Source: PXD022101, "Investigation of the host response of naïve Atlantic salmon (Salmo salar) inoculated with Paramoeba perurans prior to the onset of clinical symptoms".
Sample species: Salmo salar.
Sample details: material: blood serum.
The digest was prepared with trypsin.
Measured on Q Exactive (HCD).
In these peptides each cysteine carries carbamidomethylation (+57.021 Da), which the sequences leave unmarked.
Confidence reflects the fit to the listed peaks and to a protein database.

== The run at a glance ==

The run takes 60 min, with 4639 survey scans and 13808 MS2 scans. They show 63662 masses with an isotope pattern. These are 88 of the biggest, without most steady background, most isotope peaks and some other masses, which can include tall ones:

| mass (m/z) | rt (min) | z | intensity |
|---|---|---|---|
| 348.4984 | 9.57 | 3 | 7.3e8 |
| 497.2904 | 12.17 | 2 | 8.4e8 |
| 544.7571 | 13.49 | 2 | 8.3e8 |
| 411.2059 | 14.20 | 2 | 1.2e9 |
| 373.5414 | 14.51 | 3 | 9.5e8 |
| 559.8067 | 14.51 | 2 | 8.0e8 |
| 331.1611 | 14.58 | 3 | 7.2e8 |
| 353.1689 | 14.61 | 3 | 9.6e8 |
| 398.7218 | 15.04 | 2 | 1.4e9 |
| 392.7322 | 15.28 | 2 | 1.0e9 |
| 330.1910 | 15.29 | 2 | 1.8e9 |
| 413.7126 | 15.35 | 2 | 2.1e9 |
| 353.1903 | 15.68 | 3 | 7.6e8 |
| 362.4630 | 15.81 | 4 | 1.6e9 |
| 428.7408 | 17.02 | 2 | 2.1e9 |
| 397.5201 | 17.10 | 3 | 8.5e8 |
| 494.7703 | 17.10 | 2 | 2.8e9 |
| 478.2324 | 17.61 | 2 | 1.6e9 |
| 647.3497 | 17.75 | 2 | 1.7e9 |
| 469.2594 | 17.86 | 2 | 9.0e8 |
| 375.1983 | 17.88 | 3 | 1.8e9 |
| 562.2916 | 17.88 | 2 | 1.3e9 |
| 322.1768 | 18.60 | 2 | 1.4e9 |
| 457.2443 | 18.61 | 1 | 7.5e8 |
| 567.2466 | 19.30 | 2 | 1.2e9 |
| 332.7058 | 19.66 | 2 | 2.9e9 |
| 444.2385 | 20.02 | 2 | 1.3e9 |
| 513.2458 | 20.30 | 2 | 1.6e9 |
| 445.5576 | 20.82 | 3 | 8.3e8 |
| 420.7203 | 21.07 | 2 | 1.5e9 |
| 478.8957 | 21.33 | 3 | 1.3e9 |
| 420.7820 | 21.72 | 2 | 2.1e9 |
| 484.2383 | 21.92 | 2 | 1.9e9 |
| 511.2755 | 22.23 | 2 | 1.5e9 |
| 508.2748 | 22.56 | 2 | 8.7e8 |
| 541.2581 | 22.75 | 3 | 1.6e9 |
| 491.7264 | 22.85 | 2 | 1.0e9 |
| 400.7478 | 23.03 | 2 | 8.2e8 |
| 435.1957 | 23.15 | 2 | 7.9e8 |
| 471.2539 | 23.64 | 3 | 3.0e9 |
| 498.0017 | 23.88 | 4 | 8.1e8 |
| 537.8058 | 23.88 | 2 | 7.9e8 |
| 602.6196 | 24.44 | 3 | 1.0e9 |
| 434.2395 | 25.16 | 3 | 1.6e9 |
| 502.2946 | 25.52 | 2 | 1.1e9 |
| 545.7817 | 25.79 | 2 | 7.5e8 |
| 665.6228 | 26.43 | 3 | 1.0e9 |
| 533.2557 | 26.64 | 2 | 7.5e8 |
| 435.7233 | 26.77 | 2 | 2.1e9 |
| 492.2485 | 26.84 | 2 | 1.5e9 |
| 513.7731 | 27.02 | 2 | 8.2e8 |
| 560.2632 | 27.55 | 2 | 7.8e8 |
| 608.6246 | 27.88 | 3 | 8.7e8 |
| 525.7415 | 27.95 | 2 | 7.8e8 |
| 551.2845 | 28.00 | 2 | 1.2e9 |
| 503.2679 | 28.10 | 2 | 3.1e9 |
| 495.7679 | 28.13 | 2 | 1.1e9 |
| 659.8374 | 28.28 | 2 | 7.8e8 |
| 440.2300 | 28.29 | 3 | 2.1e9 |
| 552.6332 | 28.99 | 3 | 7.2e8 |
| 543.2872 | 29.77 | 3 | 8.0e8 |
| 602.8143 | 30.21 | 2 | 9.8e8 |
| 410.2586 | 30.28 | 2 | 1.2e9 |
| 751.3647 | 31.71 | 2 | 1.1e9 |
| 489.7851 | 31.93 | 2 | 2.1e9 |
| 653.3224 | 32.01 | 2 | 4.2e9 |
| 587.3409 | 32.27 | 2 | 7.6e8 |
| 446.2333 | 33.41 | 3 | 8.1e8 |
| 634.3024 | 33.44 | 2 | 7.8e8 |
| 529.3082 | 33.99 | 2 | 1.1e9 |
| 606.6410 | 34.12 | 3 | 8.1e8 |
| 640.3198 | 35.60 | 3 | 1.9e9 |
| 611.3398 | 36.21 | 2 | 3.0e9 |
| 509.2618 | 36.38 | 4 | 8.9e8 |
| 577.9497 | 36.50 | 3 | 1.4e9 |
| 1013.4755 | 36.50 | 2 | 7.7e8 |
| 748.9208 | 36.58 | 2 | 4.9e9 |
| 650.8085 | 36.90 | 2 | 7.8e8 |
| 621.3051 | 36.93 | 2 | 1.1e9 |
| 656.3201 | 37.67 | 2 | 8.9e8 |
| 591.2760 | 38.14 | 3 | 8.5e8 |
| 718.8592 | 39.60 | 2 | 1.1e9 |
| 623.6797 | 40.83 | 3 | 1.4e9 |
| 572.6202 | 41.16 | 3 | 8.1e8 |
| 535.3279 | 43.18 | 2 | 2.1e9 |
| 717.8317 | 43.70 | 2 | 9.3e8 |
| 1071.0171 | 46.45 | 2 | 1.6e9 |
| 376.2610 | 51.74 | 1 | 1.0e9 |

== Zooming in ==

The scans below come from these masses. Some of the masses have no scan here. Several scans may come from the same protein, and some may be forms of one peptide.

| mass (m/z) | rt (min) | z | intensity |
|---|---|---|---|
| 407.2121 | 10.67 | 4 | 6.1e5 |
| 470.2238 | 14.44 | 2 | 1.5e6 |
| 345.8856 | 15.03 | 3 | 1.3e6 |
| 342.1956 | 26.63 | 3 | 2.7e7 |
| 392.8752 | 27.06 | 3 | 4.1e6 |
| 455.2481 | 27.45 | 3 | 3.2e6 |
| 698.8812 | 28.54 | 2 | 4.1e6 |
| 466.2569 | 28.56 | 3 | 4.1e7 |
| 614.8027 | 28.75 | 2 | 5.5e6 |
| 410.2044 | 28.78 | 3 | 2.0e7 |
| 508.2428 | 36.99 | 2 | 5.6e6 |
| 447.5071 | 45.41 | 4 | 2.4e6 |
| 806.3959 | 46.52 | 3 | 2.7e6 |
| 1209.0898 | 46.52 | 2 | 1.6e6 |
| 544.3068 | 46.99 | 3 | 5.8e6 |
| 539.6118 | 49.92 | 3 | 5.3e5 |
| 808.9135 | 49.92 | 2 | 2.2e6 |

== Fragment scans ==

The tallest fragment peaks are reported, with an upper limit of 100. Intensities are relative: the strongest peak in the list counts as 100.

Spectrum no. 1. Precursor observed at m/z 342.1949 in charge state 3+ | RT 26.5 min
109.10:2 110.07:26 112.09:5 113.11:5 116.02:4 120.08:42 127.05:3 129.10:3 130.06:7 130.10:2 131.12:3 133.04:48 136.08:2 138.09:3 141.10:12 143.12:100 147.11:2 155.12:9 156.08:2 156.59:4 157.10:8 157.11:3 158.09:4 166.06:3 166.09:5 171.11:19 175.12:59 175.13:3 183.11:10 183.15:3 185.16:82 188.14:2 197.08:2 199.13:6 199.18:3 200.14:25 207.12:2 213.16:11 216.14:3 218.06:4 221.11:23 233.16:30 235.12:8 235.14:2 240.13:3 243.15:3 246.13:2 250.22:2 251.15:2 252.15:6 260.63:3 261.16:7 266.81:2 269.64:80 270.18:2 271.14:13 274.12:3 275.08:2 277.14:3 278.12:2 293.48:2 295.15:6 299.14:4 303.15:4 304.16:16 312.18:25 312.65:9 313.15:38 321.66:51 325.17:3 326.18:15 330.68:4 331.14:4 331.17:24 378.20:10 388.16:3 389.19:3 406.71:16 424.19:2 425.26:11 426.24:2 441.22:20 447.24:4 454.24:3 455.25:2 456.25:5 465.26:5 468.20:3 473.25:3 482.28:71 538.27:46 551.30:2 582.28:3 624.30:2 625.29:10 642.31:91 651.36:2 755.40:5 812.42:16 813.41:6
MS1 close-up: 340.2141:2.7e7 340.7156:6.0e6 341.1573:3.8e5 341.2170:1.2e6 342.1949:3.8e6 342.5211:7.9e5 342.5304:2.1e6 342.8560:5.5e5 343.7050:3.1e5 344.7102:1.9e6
Proposed peptides:
1. IVGLCGLHR	99%
Peak assignments:
mz,ion
110.07,Imm-H
112.09,Imm-R-NH3
129.10,internal-VG-CO
133.04,Imm-C(cam)
143.12,internal-GL-CO
156.59,y2²⁺
157.10,internal-VG
157.11,y1-H2O
158.09,y1-NH3
171.11,internal-GL
175.12,y1
185.16,a2
213.16,b2
218.06,internal-CG
246.13,internal-LC-CO
251.15,internal-LH
270.18,b3
274.12,internal-LC
295.15,y2-NH3
312.18,y2
313.15,y5-NH3²⁺
321.66,y5²⁺
331.14,internal-GLC
378.20,y6²⁺
388.16,internal-GLCG
406.71,y7²⁺
425.26,y3
456.25,y8²⁺
465.26,y4-NH3
468.20,internal-CGLH
482.28,y4
625.29,y5-NH3
642.31,y5
755.40,y6
812.42,y7

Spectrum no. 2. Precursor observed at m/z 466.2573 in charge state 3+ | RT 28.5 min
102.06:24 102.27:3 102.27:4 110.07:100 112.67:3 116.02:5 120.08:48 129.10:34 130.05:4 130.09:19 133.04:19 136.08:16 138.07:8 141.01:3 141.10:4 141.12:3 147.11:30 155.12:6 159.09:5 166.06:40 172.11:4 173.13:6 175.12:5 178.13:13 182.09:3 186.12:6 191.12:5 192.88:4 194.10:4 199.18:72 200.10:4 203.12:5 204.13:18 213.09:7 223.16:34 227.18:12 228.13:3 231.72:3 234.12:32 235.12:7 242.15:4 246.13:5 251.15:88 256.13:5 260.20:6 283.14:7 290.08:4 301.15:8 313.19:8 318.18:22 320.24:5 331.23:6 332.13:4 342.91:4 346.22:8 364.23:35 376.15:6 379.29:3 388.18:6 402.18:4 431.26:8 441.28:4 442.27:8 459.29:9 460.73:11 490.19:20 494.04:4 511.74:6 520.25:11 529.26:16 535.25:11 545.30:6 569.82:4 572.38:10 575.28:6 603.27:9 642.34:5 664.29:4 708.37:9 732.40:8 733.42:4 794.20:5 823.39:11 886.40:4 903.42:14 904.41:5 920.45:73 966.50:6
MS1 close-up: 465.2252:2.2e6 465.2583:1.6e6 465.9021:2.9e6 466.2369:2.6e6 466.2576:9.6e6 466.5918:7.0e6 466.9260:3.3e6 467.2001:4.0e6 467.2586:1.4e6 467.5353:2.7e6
Proposed peptides:
1. IILHPDYNINGK	99%
Peak assignments:
mz,ion
110.07,Imm-H
129.10,y1-H2O
130.09,y1-NH3
136.08,Imm-Y
147.11,y1
186.12,y2-H2O
199.18,a2
204.13,y2
213.09,internal-PD
223.16,internal-LH-CO
227.18,b2
235.12,internal-HP
251.15,internal-LH
301.15,y3-NH3
318.18,y3
364.23,internal-ILH
376.15,internal-PDY
431.26,y4
460.73,y8²⁺
490.19,internal-PDYN
520.25,y9-H2O²⁺
529.26,y9²⁺
545.30,y5
603.27,internal-PDYNI
642.34,y11²⁺
708.37,y6
823.39,y7
903.42,y8-NH3
920.45,y8
966.50,b8
Apparently also in the isolation window: KDGSFECIQAIK [z=3] - y2 260.20, y3 331.23, b4 388.18, y4 459.29, b5 535.25, y5 572.38, b6 664.29

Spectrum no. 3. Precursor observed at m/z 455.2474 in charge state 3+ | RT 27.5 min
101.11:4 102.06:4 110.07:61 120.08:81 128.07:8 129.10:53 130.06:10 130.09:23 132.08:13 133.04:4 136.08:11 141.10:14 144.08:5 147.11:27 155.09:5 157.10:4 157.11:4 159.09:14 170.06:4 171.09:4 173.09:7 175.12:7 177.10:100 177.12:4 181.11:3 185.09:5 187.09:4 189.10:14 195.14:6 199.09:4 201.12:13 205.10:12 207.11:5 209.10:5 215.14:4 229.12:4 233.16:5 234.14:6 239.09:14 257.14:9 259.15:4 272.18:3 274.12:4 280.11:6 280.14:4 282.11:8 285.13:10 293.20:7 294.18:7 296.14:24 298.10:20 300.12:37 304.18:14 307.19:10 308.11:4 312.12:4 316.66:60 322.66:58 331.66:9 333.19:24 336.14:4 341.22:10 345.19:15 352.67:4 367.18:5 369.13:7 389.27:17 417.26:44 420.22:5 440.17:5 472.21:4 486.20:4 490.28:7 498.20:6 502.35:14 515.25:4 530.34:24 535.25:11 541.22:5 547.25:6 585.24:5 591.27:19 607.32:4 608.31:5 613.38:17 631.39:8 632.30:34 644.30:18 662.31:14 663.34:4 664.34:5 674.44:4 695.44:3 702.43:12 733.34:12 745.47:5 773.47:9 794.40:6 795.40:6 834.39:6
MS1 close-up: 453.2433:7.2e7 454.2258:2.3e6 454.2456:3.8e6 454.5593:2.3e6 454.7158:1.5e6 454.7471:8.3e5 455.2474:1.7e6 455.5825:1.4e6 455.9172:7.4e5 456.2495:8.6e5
Proposed peptides:
1. RFILTAAHCFK	99%
Peak assignments:
mz,ion
101.11,Imm-K
110.07,Imm-H
120.08,Imm-F
129.10,y1-H2O
130.09,y1-NH3
133.04,Imm-C(cam)
144.08,b2-NH3²⁺
147.11,y1
280.14,internal-AAH
294.18,y2
296.14,y4²⁺
304.18,b2
307.19,b5-H2O²⁺
331.66,y5²⁺
367.18,y6²⁺
369.13,internal-AHC
389.27,a3
417.26,b3
440.17,internal-AAHC
502.35,a4
530.34,b4
591.27,y4
613.38,b5-H2O
631.39,b5
662.31,y5
702.43,b6
733.34,y6
745.47,a7
773.47,b7
834.39,y7

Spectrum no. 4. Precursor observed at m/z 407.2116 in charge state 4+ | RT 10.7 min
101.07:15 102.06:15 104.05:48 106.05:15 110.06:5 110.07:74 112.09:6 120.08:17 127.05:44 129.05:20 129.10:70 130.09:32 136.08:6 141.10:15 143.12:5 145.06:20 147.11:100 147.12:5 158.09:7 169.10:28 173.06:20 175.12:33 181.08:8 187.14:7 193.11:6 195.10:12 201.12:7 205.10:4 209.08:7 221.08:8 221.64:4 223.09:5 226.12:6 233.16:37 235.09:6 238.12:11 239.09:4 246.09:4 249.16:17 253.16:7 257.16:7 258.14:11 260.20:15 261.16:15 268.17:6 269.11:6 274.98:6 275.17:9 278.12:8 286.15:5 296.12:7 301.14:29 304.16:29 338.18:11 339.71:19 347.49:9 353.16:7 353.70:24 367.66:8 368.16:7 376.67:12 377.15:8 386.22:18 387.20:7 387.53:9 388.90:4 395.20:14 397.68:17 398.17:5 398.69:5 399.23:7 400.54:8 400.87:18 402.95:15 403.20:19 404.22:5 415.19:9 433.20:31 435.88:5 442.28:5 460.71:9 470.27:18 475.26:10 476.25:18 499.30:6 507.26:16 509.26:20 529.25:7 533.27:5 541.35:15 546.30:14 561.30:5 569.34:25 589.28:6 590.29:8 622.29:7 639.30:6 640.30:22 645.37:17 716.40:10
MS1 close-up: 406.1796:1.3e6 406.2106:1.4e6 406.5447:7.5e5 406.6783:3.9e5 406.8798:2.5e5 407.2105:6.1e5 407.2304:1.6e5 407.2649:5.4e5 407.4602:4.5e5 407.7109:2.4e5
Proposed peptides:
1. IREAVHMNNKEER	99%
Peak assignments:
mz,ion
102.06,Imm-E
104.05,Imm-M
110.07,Imm-H
112.09,Imm-R-NH3
158.09,y1-NH3
175.12,y1
253.16,b2-NH3
286.15,y2-H2O
304.16,y2
353.16,y8³⁺
353.70,b6²⁺
395.20,y6²⁺
399.23,b3
402.95,parent-NH3⁴⁺
403.20,parent-NH3⁴⁺+i
415.19,y3-H2O
433.20,y3
442.28,a4
460.71,y7²⁺
470.27,b4
476.25,b8²⁺
529.25,y8²⁺
533.27,b9²⁺
541.35,a5
561.30,y4
569.34,b5

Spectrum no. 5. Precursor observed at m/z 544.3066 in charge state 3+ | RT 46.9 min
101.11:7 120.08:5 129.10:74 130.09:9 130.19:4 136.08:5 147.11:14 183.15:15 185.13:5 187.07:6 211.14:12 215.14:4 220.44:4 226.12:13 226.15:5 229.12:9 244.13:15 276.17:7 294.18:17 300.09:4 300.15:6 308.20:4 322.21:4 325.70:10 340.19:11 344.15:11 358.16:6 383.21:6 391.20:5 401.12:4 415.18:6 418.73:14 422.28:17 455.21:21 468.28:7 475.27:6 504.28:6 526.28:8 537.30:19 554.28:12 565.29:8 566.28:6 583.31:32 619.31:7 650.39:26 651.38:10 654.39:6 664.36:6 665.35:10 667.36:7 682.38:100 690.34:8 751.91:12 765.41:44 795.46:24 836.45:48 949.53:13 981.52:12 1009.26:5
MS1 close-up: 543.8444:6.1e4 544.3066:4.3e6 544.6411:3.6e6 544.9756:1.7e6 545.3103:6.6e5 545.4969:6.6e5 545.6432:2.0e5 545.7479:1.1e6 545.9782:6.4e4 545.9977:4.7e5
Proposed peptides:
1. KPLEDVLADLDKFK	99%
Peak assignments:
mz,ion
101.11,a1
120.08,Imm-F
129.10,y1-H2O
130.09,y1-NH3
147.11,y1
183.15,internal-PL-CO
185.13,internal-LA
187.07,internal-AD
211.14,internal-PL
226.15,b2
229.12,internal-DL
244.13,internal-DK
276.17,y2-H2O
294.18,y2
300.15,internal-LAD
322.21,b3-NH3
325.70,y5²⁺
340.19,internal-PLE
344.15,internal-EDV
358.16,internal-LED
383.21,y6²⁺
391.20,internal-DKF
415.18,internal-ADLD
418.73,y7²⁺
422.28,y3
455.21,internal-PLED
468.28,b4
475.27,y8²⁺
504.28,internal-LDKF
537.30,y4
554.28,internal-PLEDV
565.29,b5-H2O
566.28,b5-NH3
583.31,b5
650.39,y5
664.36,b6-H2O
665.35,b6-NH3
682.38,b6
751.91,y13²⁺
765.41,y6
795.46,b7
836.45,y7
949.53,y8
981.52,b9

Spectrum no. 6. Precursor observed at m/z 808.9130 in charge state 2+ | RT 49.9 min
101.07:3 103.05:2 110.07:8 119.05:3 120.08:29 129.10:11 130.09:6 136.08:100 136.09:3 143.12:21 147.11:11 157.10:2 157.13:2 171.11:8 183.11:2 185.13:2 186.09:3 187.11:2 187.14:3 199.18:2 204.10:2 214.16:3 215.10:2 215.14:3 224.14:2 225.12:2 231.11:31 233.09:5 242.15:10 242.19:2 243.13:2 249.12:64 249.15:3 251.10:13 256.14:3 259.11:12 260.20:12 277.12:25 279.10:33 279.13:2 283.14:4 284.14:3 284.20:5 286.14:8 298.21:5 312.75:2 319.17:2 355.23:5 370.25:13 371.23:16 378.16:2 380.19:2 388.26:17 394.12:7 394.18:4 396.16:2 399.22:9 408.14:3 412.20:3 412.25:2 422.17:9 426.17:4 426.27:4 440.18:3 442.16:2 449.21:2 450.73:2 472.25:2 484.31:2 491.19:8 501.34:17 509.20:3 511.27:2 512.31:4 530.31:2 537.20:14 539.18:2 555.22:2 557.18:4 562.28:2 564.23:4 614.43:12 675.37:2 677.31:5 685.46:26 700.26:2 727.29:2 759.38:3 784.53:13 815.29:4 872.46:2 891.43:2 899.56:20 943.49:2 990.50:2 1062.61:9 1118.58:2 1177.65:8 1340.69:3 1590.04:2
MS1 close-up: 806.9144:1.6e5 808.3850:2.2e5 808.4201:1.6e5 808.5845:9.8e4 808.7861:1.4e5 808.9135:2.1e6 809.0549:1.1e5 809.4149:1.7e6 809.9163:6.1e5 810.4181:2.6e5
Proposed peptides:
1. EFYDYDVALIQLK	99%
Peak assignments:
mz,ion
101.07,Imm-Q
120.08,Imm-F
129.10,y1-H2O
130.09,y1-NH3
136.08,Imm-Y
143.12,internal-VA-CO
147.11,y1
157.13,internal-AL-CO
171.11,internal-VA
185.13,internal-AL
187.11,internal-DV-CO
214.16,internal-IQ-CO
215.10,internal-DV
242.15,internal-IQ
242.19,y2-H2O
249.12,a2
251.10,internal-YD-CO
259.11,b2-H2O
260.20,y2
277.12,b2
279.10,internal-YD
284.20,internal-VAL
286.14,internal-DVA
298.21,internal-ALI
355.23,internal-LIQ
370.25,y3-H2O
371.23,y3-NH3
378.16,internal-YDV
388.26,y3
394.12,internal-DYD
399.22,internal-DVAL
422.17,b3-H2O
426.17,internal-FYD
426.27,internal-ALIQ
440.18,b3
442.16,internal-YDY
449.21,internal-YDVA
484.31,y4-NH3
501.34,y4
537.20,b4-H2O
555.22,b4
557.18,internal-YDYD
614.43,y5
685.46,y6
700.26,b5-H2O
784.53,y7
815.29,b6-H2O
899.56,y8
1062.61,y9
1177.65,y10
1340.69,y11

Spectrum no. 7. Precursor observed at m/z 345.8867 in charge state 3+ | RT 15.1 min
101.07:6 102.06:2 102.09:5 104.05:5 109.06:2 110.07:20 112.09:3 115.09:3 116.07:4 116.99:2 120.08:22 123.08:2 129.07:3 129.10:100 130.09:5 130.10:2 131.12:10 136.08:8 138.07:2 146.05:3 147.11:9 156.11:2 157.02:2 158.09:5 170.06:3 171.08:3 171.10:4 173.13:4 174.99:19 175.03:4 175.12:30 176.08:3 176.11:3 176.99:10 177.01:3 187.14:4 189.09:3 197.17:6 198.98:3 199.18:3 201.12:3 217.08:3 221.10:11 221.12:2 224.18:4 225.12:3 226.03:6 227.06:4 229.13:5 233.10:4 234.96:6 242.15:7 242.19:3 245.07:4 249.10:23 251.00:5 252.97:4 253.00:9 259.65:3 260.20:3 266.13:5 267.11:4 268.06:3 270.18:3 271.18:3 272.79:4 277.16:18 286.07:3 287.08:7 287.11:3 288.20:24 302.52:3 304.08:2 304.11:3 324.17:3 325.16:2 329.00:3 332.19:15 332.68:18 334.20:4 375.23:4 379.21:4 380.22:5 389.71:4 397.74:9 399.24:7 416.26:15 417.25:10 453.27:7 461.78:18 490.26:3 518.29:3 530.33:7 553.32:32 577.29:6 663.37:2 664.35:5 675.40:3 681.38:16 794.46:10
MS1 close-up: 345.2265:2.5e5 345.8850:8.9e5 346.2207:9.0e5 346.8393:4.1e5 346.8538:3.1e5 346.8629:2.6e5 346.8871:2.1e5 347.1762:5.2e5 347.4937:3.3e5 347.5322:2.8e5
Proposed peptides:
1. LKLQHQLR	99%
Peak assignments:
mz,ion
101.07,Imm-Q
110.07,Imm-H
112.09,Imm-R-NH3
158.09,y1-NH3
175.12,y1
224.18,b2-H2O
242.19,b2
271.18,y2-NH3
277.16,y4²⁺
288.20,y2
332.68,y5-NH3²⁺
379.21,internal-LQH
397.74,y6²⁺
399.24,y3-NH3
416.26,y3
453.27,y7-NH3²⁺
461.78,y7²⁺
553.32,y4
664.35,y5-NH3
681.38,y5
794.46,y6

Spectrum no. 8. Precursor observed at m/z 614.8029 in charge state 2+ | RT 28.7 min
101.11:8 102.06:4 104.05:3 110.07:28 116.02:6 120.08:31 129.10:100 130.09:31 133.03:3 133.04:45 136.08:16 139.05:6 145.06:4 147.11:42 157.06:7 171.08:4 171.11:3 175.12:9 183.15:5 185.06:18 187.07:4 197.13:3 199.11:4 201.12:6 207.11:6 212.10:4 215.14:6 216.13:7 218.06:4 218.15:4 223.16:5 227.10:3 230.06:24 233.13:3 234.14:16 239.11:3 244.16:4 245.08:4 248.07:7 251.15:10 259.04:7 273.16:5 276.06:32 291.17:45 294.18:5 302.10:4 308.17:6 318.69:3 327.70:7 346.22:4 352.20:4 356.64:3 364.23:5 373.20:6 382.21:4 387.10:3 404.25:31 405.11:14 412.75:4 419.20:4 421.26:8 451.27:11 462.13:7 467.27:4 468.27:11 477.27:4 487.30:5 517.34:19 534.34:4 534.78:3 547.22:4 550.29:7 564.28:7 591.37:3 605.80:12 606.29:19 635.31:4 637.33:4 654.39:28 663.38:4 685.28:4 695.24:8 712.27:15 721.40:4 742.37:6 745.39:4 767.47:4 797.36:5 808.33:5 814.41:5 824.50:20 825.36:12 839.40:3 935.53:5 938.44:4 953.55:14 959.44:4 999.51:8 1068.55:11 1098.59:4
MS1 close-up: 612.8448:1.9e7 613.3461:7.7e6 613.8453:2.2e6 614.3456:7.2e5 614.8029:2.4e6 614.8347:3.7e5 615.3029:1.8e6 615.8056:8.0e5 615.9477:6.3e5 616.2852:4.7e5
Proposed peptides:
1. CDEGLHLLGSK	99%
Peak assignments:
mz,ion
101.11,Imm-K
102.06,Imm-E
110.07,Imm-H
129.10,y1-H2O
130.09,y1-NH3
133.04,a1
145.06,internal-GS
147.11,y1
171.11,internal-GL
187.07,internal-EG
216.13,y2-H2O
223.16,internal-LH-CO
234.14,y2
245.08,internal-DE
248.07,a2
251.15,internal-LH
273.16,y3-H2O
276.06,b2
291.17,y3
302.10,internal-DEG
308.17,internal-GLH
318.69,y6-H2O²⁺
327.70,y6²⁺
356.64,b6²⁺
364.23,internal-LHL
387.10,b3-H2O
404.25,y4
405.11,b3
412.75,y8²⁺
421.26,internal-GLHL
462.13,b4
468.27,y9-H2O²⁺
477.27,y9²⁺
517.34,y5
534.78,y10²⁺
605.80,parent-H2O²⁺
606.29,parent-NH3²⁺
654.39,y6
712.27,b6
767.47,y7
797.36,a7
824.50,y8
825.36,b7
935.53,y9-H2O
938.44,b8
953.55,y9
1068.55,y10

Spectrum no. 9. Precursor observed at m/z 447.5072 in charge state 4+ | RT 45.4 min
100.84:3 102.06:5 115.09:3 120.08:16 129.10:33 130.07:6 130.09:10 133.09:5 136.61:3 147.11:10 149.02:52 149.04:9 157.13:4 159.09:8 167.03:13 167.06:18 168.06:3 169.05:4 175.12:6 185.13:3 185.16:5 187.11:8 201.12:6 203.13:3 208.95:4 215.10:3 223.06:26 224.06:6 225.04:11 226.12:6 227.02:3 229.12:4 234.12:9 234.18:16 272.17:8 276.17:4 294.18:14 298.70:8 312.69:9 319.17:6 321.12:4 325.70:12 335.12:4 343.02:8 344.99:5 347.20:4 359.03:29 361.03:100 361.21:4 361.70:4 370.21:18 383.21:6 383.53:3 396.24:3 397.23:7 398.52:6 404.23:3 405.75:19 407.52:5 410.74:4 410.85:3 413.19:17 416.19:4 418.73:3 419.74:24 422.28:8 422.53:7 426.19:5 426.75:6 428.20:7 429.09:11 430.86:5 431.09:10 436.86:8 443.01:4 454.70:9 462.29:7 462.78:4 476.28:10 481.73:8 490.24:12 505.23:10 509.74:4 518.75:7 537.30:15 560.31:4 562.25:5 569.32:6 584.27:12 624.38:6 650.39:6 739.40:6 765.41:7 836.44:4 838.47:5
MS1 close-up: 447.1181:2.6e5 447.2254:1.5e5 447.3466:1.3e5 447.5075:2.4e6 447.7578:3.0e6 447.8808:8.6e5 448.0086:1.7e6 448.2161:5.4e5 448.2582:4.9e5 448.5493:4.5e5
Compared with scan 5, the neutral mass is about 156.10 Da heavier. Recurring here: that scan's y2, y3, y4, y5, y5²⁺, y6, y6²⁺ and y7²⁺. Moved by the same mass: scan 5's b4 to 624.38 (b5 here), b5 to 739.40 (b6 here), b6 to 838.47 (b7 here).
Proposed peptides:
1. RKPLEDVLADLDKFK	99%
Peak assignments:
mz,ion
102.06,Imm-E
120.08,Imm-F
129.10,y1-H2O
130.09,y1-NH3
147.11,y1
203.13,y3-NH3²⁺
276.17,y2-H2O
294.18,y2
312.69,b5²⁺
325.70,y5²⁺
361.21,b6-H2O²⁺
370.21,b6²⁺
383.21,y6²⁺
410.74,b7-H2O²⁺
418.73,y7²⁺
419.74,b7²⁺
422.28,y3
443.01,parent-H2O⁴⁺
476.28,b8²⁺
537.30,y4
560.31,b10-H2O²⁺
569.32,b10²⁺
624.38,b5
650.39,y5
739.40,b6
765.41,y6
838.47,b7

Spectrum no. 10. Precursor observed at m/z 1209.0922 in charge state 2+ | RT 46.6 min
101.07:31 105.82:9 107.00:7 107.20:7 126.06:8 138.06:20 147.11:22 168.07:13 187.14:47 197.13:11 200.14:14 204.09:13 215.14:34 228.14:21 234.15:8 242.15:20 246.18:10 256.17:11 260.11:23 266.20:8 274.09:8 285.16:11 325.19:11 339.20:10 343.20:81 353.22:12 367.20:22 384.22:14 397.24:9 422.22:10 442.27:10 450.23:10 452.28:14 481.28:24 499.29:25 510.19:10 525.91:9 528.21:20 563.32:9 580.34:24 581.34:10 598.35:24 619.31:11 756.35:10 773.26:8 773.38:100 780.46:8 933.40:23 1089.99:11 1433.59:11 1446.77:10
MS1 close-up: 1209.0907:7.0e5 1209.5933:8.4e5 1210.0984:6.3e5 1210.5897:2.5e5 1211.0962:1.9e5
Proposed peptides:
1. TIQVGVISWGTNDLCPGGNSDVK	90%
Peak assignments:
mz,ion
101.07,Imm-Q
147.11,y1
187.14,a2
197.13,b2-H2O
200.14,internal-QV-CO
215.14,b2
228.14,internal-QV
242.15,internal-IQ
246.18,y2
256.17,internal-VGV
285.16,internal-QVG
325.19,b3-H2O
343.20,b3
384.22,internal-QVGV
442.27,b4
481.28,b5-H2O
499.29,b5
528.21,internal-PGGNSD
580.34,b6-H2O
581.34,b6-NH3
598.35,b6
619.31,y6
756.35,y8-NH3
773.38,y8
780.46,b8-H2O
933.40,y9

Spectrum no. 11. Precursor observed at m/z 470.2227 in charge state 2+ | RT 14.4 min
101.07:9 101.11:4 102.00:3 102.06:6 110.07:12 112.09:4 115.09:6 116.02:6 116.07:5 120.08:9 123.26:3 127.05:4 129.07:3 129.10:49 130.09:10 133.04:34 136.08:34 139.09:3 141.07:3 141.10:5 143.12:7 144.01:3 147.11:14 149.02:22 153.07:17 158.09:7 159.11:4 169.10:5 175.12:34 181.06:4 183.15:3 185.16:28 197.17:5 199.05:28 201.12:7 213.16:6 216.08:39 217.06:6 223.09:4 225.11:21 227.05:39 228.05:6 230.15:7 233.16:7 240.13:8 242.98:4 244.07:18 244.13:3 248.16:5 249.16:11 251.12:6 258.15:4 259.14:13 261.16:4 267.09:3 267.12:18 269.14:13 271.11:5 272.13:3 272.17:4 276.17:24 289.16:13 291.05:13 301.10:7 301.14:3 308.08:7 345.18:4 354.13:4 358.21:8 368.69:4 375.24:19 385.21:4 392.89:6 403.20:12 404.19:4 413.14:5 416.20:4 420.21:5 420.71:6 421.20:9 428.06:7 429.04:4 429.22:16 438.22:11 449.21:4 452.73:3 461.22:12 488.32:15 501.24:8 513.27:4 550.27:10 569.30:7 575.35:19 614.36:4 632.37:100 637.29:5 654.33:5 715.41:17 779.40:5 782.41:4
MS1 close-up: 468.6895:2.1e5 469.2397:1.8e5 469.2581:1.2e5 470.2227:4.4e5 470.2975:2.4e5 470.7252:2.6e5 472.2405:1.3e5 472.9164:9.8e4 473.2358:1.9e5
Proposed peptides:
1. CM(ox)GSLVTR	99%
Peak assignments:
mz,ion
112.09,Imm-R-NH3
133.04,a1
158.09,y1-NH3
175.12,y1
240.13,internal-GSL-H2O
244.07,b2-CH4SO
258.15,internal-GSL
259.14,y2-NH3
276.17,y2
301.10,b3-CH4SO
308.08,b2
358.21,y3-NH3
375.24,y3
438.22,parent-CH4SO²⁺
461.22,parent-H2O²⁺
488.32,y4
575.35,y5
614.36,y6-H2O
632.37,y6
715.41,y7-CH4SO

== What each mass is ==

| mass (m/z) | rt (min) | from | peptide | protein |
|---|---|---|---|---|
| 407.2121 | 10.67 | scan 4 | IREAVHMNNKEER | C3/C5 convertase (A0A1S3L2E5) |
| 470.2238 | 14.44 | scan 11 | CM(ox)GSLVTR | C3/C5 convertase (A0A1S3L2E5) |
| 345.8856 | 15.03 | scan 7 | LKLQHQLR | C3/C5 convertase (A0A1S3L2E5) |
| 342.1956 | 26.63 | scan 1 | IVGLCGLHR | C3/C5 convertase (A0A1S3L2E5) |
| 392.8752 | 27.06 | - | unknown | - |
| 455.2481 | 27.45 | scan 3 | RFILTAAHCFK | C3/C5 convertase (A0A1S3L2E5) |
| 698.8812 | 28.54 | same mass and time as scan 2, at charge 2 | IILHPDYNINGK | C3/C5 convertase (A0A1S3L2E5) |
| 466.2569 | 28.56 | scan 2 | IILHPDYNINGK | C3/C5 convertase (A0A1S3L2E5) |
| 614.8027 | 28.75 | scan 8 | CDEGLHLLGSK | C3/C5 convertase (A0A1S3L2E5) |
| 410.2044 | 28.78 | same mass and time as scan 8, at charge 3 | CDEGLHLLGSK | C3/C5 convertase (A0A1S3L2E5) |
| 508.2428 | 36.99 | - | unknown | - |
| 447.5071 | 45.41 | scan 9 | RKPLEDVLADLDKFK | C3/C5 convertase (A0A1S3L2E5) |
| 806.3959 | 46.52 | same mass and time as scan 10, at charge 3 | TIQVGVISWGTNDLCPGGNSDVK | C3/C5 convertase (A0A1S3L2E5) |
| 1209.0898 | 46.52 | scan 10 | TIQVGVISWGTNDLCPGGNSDVK | C3/C5 convertase (A0A1S3L2E5) |
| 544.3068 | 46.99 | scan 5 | KPLEDVLADLDKFK | C3/C5 convertase (A0A1S3L2E5) |
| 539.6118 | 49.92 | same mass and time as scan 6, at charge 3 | EFYDYDVALIQLK | C3/C5 convertase (A0A1S3L2E5) |
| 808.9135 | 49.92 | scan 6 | EFYDYDVALIQLK | C3/C5 convertase (A0A1S3L2E5) |

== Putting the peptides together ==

- Scans 1, 2, 3, 4, 5, 6, 7, 8, 9, 10 and 11: 11 peptides of C3/C5 convertase (LOC106563698, A0A1S3L2E5). These scans cover residues 186-196, 324-338, 399-411, 466-474, 506-524, 548-559, 566-578, 645-652 and 711-733 of its 773 residues.